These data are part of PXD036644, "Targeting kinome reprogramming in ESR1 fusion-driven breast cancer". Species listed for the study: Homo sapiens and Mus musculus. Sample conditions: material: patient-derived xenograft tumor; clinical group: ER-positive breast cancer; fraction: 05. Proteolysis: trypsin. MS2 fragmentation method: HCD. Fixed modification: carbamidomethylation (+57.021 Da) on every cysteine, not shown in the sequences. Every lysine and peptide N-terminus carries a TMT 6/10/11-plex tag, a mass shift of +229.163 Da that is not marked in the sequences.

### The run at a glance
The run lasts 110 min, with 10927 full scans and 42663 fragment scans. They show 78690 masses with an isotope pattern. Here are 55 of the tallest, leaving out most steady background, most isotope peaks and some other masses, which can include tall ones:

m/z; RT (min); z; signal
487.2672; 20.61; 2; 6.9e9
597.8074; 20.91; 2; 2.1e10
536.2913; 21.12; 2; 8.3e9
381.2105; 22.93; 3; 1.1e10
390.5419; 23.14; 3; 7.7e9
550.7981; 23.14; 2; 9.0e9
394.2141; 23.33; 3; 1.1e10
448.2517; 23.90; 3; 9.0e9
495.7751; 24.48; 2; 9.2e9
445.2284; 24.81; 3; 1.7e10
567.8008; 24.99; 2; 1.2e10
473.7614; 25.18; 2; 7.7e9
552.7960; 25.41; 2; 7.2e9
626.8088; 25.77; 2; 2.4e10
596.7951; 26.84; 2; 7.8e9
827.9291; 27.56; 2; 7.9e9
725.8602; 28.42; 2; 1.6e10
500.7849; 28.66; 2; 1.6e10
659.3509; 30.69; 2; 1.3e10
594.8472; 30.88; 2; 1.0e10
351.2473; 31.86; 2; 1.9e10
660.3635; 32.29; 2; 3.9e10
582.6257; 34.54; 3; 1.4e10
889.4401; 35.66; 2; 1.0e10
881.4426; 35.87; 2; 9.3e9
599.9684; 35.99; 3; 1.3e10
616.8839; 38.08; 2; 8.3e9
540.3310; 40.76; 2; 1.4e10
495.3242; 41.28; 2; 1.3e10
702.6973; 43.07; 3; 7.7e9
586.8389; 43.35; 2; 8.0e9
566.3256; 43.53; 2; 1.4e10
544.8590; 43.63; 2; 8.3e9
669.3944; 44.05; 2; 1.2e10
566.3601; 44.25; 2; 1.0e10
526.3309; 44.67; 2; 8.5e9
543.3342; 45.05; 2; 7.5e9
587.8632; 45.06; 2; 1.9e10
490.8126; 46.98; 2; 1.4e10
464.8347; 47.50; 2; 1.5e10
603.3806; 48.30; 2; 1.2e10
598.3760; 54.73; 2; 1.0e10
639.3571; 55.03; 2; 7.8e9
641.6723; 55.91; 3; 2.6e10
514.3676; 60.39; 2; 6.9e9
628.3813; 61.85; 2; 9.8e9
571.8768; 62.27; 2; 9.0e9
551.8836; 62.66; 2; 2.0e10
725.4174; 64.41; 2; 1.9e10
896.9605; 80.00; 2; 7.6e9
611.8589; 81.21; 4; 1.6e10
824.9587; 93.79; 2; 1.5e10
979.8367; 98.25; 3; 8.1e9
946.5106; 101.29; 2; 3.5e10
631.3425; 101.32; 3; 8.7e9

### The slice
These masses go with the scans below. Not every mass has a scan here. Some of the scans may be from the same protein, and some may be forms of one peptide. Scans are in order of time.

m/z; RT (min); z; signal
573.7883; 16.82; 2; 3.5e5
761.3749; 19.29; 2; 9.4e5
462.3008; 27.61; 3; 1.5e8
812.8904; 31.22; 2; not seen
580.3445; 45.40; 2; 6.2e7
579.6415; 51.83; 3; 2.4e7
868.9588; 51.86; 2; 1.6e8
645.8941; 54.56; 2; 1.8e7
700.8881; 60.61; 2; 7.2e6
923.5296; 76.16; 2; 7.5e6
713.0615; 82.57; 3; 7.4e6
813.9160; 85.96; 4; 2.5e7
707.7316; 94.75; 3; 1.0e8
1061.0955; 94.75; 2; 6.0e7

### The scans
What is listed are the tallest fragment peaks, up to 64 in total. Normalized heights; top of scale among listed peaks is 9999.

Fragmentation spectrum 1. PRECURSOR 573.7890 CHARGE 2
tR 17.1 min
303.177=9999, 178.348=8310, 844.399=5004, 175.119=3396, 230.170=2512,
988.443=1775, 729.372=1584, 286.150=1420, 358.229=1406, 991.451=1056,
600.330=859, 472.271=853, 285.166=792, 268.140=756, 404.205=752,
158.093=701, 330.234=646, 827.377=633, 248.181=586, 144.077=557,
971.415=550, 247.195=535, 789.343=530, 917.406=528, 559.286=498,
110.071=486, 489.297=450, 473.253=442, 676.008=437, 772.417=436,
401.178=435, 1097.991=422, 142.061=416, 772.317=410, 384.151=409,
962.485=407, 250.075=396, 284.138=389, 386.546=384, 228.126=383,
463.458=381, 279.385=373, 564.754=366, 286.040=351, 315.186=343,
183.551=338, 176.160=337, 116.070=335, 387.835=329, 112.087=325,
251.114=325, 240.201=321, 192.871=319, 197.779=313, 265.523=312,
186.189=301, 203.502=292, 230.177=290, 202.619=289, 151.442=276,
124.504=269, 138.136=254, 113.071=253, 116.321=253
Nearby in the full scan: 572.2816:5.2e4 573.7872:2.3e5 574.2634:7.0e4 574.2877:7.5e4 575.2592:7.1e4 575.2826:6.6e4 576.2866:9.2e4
Ion assignments: nothing assigned
Proposed peptide: no peptide assigned

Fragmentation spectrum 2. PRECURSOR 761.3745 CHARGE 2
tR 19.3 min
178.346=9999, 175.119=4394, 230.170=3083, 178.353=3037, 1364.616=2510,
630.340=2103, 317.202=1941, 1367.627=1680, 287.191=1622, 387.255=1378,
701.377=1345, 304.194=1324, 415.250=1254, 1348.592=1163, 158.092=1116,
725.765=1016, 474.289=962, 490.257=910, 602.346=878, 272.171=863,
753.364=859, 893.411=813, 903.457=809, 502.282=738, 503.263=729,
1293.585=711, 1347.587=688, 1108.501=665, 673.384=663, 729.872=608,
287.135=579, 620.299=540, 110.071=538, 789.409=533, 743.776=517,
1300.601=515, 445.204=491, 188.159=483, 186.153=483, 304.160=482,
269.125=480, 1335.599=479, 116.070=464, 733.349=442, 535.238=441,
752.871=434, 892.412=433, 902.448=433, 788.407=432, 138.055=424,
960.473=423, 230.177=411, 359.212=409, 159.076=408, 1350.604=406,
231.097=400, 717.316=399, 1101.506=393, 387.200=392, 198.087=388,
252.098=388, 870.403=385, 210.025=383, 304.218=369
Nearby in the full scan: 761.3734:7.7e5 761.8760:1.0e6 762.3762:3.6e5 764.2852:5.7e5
Ion assignments:
- 175.119: y_1
- 304.160: y_2
- 620.299: y_6
- 892.412: y_9
- 287.191: b_1
- 415.250: b_2
- 502.282: b_3
- 630.340: b_4
- 701.377: b_5
- 788.407: b_6
- 902.448: b_7
- 158.092: y_1-NH3
- 287.135: y_2-NH3
- 387.200: y_3-H2O
- 445.204: y_4-NH3
- 717.316: y_7-NH3
- 387.255: a_2
- 474.289: a_3
- 602.346: a_4
- 673.384: a_5
- 230.170: cleaved tag
Proposed peptide: GQSQASNGTGTER
P(correct): 0.99
Lower-ranked matches: -
Protein: GRAM domain-containing protein 4 (Gramd4, Q8CB44, Mus musculus)

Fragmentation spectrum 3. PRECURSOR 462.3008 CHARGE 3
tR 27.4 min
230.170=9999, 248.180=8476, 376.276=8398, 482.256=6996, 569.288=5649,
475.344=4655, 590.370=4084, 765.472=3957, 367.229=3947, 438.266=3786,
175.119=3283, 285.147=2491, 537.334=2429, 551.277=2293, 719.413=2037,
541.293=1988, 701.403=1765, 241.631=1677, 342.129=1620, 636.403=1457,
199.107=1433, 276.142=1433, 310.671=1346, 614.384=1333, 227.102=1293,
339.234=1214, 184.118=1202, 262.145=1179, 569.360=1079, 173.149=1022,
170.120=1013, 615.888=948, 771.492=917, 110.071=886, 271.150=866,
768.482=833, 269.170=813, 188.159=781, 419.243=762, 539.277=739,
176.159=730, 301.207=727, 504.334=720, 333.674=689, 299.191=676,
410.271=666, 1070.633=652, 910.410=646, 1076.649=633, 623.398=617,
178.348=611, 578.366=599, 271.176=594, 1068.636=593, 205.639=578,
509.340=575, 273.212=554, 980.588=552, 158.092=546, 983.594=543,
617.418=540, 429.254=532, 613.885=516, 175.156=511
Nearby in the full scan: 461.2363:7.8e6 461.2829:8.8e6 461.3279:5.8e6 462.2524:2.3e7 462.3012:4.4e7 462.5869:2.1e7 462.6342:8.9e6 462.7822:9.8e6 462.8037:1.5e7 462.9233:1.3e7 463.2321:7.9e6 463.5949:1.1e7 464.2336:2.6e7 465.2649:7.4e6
Ion assignments: nothing assigned
Proposed peptide: no reliable match

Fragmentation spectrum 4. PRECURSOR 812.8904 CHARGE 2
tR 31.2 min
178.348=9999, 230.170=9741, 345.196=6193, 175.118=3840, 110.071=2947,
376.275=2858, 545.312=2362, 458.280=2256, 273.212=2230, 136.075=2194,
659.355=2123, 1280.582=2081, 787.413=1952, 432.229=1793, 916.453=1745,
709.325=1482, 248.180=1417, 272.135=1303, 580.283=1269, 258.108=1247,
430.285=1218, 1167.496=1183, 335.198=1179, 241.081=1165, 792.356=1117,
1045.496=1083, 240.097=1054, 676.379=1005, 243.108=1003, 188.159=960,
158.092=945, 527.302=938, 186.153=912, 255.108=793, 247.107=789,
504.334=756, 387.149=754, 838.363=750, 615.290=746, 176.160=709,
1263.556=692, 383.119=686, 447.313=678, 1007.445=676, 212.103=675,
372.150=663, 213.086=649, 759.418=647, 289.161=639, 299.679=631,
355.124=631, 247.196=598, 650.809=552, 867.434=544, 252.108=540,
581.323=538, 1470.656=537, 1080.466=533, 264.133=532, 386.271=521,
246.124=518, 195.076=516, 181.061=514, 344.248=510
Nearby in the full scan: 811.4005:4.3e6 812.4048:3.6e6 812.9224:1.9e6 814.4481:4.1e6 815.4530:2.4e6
Ion assignments:
- 175.118: y_1
- 289.161: y_2
- 580.283: y_4
- 709.325: y_5
- 838.363: y_6
- 1080.466: y_8
- 1167.496: y_9
- 1280.582: y_10
- 345.196: b_1
- 458.280: b_2
- 545.312: b_3
- 659.355: b_4
- 787.413: b_5
- 916.453: b_6
- 1045.496: b_7
- 158.092: y_1-NH3
- 272.135: y_2-NH3
- 1263.556: y_10-NH3
- 527.302: b_3-H2O
- 430.285: a_2
- 759.418: a_5
- 372.150: int. NQE
- 387.149: int. QEE
- 136.075: immonium Y
- 230.170: cleaved tag
Proposed peptide: DLSNQEEQYNR
P(correct): 0.99
Lower-ranked matches: -
Protein: Zinc finger C3H1 domain-containing protein (ZFC3H1, O60293)

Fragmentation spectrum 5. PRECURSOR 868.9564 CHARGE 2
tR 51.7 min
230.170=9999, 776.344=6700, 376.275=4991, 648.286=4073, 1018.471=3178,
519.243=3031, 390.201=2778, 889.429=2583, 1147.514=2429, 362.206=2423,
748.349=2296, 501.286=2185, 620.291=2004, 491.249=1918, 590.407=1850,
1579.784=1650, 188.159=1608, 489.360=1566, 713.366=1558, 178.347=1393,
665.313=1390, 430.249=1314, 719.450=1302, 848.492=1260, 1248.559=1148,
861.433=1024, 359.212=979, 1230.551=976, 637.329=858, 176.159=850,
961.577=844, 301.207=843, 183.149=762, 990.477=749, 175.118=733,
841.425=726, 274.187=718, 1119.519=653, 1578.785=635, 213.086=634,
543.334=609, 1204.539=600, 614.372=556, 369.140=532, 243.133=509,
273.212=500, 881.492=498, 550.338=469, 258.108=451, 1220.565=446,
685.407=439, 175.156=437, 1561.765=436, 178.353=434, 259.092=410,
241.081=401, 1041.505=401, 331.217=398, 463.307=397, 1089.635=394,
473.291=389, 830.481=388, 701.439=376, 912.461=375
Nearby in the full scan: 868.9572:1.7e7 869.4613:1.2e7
Ion assignments:
- 376.275: y_1
- 489.360: y_2
- 590.407: y_3
- 719.450: y_4
- 848.492: y_5
- 961.577: y_6
- 1089.635: y_7
- 390.201: b_1
- 519.243: b_2
- 648.286: b_3
- 776.344: b_4
- 889.429: b_5
- 1018.471: b_6
- 1147.514: b_7
- 1248.559: b_8
- 701.439: y_4-H2O
- 830.481: y_5-H2O
- 1230.551: b_8-H2O
- 362.206: a_1
- 491.249: a_2
- 620.291: a_3
- 748.349: a_4
- 861.433: a_5
- 990.477: a_6
- 1119.519: a_7
- 1220.565: a_8
- 241.081: int. EE-H2O
- 243.133: int. LE
- 258.108: int. EQ
- 259.092: int. EE
- 230.170: cleaved tag
Proposed peptide: CEEQLEETIK
P(correct): 0.99
Lower-ranked matches: -
Protein: Core histone macro-H2A.2 (MACROH2A2, Q9P0M6)

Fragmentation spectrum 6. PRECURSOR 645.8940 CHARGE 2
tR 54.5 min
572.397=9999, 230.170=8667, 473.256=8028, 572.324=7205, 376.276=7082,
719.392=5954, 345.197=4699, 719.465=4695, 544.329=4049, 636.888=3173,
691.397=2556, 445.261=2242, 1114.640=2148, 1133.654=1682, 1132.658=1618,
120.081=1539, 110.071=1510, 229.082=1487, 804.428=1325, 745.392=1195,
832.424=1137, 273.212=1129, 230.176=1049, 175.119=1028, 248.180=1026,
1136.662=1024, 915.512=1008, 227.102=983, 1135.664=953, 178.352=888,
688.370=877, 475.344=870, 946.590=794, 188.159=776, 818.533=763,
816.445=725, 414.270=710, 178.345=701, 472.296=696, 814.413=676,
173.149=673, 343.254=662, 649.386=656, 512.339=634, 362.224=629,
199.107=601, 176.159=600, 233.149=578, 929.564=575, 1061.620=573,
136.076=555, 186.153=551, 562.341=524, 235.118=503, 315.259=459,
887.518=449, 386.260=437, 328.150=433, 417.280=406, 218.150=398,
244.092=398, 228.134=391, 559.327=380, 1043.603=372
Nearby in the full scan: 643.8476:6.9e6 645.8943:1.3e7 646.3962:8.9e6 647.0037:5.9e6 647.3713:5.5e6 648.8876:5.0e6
Ion assignments:
- 376.276: y_1
- 475.344: y_2
- 572.397: y_3
- 719.465: y_4
- 818.533: y_5
- 946.590: y_6
- 345.197: b_1
- 473.256: b_2
- 572.324: b_3
- 719.392: b_4
- 816.445: b_5
- 915.512: b_6
- 929.564: y_6-NH3
- 445.261: a_2
- 544.329: a_3
- 691.397: a_4
- 887.518: a_6
- 636.888: precursor-H2O(2+)
- 228.134: int. QV
- 120.081: immonium F
- 230.170: cleaved tag
Proposed peptide: DQVFPVK
P(correct): 0.99
Lower-ranked matches: -
Protein: Anthrax toxin receptor 2 (Antxr2, Q6DFX2, Mus musculus)

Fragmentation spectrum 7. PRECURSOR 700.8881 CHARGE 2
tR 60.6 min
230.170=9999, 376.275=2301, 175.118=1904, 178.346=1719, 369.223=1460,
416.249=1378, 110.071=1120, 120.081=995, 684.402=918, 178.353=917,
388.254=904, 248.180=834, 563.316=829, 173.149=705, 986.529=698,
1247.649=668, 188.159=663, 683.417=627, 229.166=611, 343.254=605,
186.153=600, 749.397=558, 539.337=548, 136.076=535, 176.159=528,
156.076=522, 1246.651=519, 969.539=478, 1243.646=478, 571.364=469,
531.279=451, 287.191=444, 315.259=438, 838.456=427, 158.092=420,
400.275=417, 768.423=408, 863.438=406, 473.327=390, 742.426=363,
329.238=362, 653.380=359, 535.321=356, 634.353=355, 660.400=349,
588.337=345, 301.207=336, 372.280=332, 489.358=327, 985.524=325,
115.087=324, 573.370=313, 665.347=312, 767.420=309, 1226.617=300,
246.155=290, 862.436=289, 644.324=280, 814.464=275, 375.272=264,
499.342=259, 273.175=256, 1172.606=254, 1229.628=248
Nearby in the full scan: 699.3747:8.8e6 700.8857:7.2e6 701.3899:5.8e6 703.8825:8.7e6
Ion assignments:
- 376.275: y_1
- 539.337: y_2
- 653.380: y_3
- 767.420: y_4
- 838.456: y_5
- 985.524: y_6
- 416.249: b_1
- 563.316: b_2
- 634.353: b_3
- 862.436: b_5
- 388.254: a_1
- 535.321: a_2
- 120.081: immonium F
- 136.076: immonium Y
- 230.170: cleaved tag
Proposed peptide: WFANNYK
P(correct): 0.99
Lower-ranked matches: -
Protein: Eukaryotic peptide chain release factor subunit 1 (ETF1, P62495)

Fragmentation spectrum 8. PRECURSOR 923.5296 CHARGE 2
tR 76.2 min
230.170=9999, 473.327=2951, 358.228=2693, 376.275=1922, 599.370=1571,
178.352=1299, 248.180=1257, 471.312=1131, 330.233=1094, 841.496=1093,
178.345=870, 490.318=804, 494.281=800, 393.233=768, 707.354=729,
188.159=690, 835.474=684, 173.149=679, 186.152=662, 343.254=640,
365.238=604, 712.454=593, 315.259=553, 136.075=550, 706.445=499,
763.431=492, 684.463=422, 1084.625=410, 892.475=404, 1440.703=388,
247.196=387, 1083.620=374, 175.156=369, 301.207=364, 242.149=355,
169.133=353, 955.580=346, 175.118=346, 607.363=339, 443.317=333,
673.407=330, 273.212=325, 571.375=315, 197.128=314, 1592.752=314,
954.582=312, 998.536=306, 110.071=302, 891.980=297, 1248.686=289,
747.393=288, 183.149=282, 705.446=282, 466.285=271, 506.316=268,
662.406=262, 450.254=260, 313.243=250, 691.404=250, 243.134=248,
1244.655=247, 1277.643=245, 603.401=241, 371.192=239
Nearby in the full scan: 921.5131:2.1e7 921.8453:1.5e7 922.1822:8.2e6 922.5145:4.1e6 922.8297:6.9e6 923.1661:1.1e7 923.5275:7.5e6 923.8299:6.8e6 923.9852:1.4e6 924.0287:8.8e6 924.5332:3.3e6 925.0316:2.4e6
Ion assignments:
- 376.275: y_1
- 490.318: y_2
- 603.401: y_3
- 763.431: y_4
- 892.475: y_5
- 358.228: b_1
- 471.312: b_2
- 599.370: b_3
- 712.454: b_4
- 841.496: b_5
- 954.582: b_6
- 1083.620: b_7
- 494.281: y_6-H2O(2+)
- 330.233: a_1
- 443.317: a_2
- 571.375: a_3
- 684.463: a_4
- 371.192: int. QLE
- 230.170: cleaved tag
- 955.580: b_6 isotope
- 1084.625: b_7 isotope
Proposed peptide: QIQLELECINK
P(correct): 0.99
Lower-ranked matches: -
Protein: Zinc finger C3H1 domain-containing protein (ZFC3H1, O60293)

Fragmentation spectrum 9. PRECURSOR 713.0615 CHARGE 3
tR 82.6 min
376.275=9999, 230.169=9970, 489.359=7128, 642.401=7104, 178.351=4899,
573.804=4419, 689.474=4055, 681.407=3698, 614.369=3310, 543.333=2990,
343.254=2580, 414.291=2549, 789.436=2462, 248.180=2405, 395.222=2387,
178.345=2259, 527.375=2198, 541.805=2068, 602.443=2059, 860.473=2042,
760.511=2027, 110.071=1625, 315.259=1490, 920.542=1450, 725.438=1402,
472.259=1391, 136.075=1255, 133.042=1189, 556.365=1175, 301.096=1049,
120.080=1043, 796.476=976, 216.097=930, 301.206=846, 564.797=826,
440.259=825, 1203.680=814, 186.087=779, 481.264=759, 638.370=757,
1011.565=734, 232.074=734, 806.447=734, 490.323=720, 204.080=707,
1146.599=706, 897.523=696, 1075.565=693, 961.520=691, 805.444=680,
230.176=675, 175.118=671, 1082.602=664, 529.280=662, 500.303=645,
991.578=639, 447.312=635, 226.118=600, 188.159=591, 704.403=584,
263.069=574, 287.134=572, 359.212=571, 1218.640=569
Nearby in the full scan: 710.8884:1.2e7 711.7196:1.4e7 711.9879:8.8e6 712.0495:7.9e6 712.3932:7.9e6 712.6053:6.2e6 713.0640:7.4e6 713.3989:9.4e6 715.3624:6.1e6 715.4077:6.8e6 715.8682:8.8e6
Ion assignments:
- 376.275: y_1
- 489.359: y_2
- 602.443: y_3
- 689.474: y_4
- 760.511: y_5
- 920.542: y_6
- 991.578: y_7
- 343.254: b_1
- 414.291: b_2
- 527.375: b_3
- 642.401: b_4
- 789.436: b_5
- 860.473: b_6
- 961.520: b_7
- 1075.565: b_8
- 1146.599: b_9
- 725.438: b_5-CH4SO
- 796.476: b_6-CH4SO
- 897.523: b_7-CH4SO
- 1011.565: b_8-CH4SO
- 1082.602: b_9-CH4SO
- 315.259: a_1
- 186.087: int. NA
- 204.080: int. AC-CO
- 216.097: int. TN
- 232.074: int. AC
- 263.069: int. DM[Oxidation]
- 287.134: int. ATN
- 133.042: immonium C(cam)
- 230.169: cleaved tag
Proposed peptide: LALDM[Oxidation]ATNAACASLLK
P(correct): 0.99
Lower-ranked matches: -
Protein: Osteoclast-stimulating factor 1 (Ostf1, Q62422, Mus musculus)

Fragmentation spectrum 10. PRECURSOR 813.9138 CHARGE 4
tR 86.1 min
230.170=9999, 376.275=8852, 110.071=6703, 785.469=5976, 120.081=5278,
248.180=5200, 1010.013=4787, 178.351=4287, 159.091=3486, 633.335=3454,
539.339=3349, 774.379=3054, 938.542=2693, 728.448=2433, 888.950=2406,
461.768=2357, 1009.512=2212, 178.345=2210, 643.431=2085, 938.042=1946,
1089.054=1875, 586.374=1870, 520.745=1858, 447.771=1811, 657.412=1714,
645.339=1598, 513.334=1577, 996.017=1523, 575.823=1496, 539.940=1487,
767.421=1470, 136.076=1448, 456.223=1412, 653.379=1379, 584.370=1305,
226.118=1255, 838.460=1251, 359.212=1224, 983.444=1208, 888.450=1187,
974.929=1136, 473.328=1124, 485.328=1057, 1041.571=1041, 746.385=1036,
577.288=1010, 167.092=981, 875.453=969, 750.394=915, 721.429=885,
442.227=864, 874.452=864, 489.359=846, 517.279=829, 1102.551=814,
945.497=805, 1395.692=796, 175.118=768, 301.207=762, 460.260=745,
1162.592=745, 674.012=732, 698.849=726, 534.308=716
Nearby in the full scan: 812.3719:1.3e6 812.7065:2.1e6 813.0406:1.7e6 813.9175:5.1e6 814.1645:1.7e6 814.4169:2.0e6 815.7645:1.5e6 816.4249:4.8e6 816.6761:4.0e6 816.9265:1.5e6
Against scan 7, this peptide measures about 1851.86 Da heavier. Shared peaks include scan 7's y_1, y_2, y_3, y_4 and y_5.
Ion assignments:
- 376.275: y_1
- 539.339: y_2
- 653.379: y_3
- 767.421: y_4
- 838.460: y_5
- 359.212: b_1
- 460.260: b_2
- 517.279: b_3
- 645.339: b_4
- 774.379: b_5
- 456.223: b_6(2+)
- 520.745: b_7(2+)
- 577.288: b_8(2+)
- 1395.692: b_10
- 750.394: y_4-NH3
- 1162.592: y_17-H2O(2+)
- 746.385: a_5
- 110.071: immonium H
- 120.081: immonium F
- 136.076: immonium Y
- 159.091: immonium W
- 230.170: cleaved tag
Proposed peptide: ETGQEHELIESM[Oxidation]PLLEWFANNYK
P(correct): 0.99
Lower-ranked matches: -
Protein: Eukaryotic peptide chain release factor subunit 1 (ETF1, P62495)

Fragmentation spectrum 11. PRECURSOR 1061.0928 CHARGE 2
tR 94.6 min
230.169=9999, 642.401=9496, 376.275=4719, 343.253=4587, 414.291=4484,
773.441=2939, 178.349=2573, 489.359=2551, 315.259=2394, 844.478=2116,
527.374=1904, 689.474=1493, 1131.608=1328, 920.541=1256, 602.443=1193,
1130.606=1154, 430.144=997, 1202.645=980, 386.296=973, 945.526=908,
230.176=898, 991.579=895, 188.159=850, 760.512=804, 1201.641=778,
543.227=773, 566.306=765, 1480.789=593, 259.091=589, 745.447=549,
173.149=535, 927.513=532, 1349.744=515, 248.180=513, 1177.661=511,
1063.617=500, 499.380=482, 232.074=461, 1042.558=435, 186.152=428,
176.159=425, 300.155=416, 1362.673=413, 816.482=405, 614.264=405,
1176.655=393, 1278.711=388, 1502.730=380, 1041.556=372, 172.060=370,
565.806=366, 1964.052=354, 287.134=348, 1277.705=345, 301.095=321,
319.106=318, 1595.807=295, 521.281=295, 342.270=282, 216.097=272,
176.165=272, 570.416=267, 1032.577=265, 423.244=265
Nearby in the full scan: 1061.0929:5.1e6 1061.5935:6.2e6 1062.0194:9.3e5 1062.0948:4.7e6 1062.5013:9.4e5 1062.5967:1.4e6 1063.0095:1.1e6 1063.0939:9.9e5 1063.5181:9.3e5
Compared with scan 9, the neutral mass is about 15.99 Da lighter. Recurring here: that scan's b_4, y_1, y_2, y_3, y_4, y_5, y_6 and y_7. Moved by the same mass: scan 9's b_5 to 773.441, b_6 to 844.478, b_7 to 945.526, b_9 to 1130.606.
Ion assignments:
- 376.275: y_1
- 489.359: y_2
- 602.443: y_3
- 689.474: y_4
- 760.512: y_5
- 920.541: y_6
- 991.579: y_7
- 1176.655: y_9
- 1277.705: y_10
- 343.253: b_1
- 414.291: b_2
- 527.374: b_3
- 642.401: b_4
- 773.441: b_5
- 844.478: b_6
- 945.526: b_7
- 1130.606: b_9
- 1201.641: b_10
- 927.513: b_7-H2O
- 1041.556: b_8-H2O
- 315.259: a_1
- 386.296: a_2
- 499.380: a_3
- 745.447: a_5
- 816.482: a_6
- 216.097: int. TN
- 232.074: int. AC
- 287.134: int. ATN
- 300.155: int. ALD
- 301.095: int. CAS-H2O
- 319.106: int. CAS
- 230.169: cleaved tag
- 1042.558: b_8-H2O isotope
- 1131.608: b_9 isotope
- 1177.661: y_9 isotope
- 1202.645: b_10 isotope
- 1278.711: y_10 isotope
Proposed peptide: LALDMATNAACASLLK
P(correct): 0.99
Lower-ranked matches: -
Protein: Osteoclast-stimulating factor 1 (Ostf1, Q62422, Mus musculus)

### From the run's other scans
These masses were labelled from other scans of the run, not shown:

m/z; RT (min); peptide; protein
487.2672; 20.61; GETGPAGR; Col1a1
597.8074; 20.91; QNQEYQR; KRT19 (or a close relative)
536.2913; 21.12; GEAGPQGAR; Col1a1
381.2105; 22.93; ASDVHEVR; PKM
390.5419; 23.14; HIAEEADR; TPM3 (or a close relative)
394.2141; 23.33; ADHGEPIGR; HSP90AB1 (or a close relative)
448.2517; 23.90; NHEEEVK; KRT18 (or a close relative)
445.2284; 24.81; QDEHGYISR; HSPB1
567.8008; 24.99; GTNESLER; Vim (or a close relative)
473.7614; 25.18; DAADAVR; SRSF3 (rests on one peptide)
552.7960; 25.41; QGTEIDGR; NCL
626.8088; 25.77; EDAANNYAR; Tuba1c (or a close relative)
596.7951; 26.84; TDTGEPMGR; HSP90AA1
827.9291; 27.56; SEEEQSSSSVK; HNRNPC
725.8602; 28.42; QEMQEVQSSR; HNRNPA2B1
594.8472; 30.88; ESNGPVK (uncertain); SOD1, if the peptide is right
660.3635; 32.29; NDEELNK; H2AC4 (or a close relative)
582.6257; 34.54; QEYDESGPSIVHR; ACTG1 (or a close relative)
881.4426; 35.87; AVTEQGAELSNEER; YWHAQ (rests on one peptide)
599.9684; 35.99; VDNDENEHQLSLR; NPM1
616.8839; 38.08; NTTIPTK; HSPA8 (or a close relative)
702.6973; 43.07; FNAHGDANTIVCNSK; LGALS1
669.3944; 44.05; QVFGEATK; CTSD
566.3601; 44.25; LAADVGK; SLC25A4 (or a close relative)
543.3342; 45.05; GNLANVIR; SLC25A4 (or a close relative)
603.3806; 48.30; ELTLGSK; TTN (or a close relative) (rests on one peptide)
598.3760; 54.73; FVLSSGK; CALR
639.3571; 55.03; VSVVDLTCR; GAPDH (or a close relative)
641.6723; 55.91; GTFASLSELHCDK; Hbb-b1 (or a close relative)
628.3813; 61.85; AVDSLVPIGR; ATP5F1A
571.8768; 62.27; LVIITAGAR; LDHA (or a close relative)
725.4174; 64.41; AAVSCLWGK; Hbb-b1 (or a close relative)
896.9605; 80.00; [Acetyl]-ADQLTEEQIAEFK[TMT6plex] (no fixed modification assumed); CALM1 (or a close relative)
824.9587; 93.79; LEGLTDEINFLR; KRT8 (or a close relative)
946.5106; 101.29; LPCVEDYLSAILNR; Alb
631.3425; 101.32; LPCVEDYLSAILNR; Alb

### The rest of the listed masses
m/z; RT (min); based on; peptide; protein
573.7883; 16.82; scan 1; unassigned; -
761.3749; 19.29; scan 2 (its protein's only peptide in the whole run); GQSQASNGTGTER; Gramd4 (rests on one peptide)
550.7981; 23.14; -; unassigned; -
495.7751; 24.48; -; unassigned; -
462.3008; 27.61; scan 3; unassigned; -
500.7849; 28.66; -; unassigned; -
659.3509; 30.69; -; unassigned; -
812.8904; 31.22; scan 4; DLSNQEEQYNR; ZFC3H1
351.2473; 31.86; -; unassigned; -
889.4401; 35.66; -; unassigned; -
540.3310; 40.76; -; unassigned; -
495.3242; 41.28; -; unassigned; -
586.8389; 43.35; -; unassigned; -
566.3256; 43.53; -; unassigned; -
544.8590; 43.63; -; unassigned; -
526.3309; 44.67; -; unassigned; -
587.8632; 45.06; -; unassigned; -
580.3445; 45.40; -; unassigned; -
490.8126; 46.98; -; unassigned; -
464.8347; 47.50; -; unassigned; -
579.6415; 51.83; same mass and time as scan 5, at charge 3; CEEQLEETIK; MACROH2A2
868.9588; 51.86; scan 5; CEEQLEETIK; MACROH2A2
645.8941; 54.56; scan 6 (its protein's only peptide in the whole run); DQVFPVK; Antxr2 (rests on one peptide)
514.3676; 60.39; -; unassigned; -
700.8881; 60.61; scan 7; WFANNYK; ETF1
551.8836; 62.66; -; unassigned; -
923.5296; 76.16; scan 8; QIQLELECINK; ZFC3H1
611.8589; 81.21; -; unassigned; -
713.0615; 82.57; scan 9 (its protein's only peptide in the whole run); LALDM[Oxidation]ATNAACASLLK; Ostf1 (rests on one peptide)
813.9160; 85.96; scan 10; ETGQEHELIESM[Oxidation]PLLEWFANNYK; ETF1
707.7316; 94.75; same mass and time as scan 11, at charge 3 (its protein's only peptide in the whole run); LALDMATNAACASLLK; Ostf1 (rests on one peptide)
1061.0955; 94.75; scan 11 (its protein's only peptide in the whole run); LALDMATNAACASLLK; Ostf1 (rests on one peptide)
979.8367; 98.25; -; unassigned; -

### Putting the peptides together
- Scans 4 and 8: 2 peptides of Zinc finger C3H1 domain-containing protein (ZFC3H1, O60293). These scans cover residues 234-244 and 477-487 of its 1989 residues.
- Scans 7 and 10: 2 peptides of Eukaryotic peptide chain release factor subunit 1 (ETF1, P62495). These scans cover residues 361-383 of its 437 residues.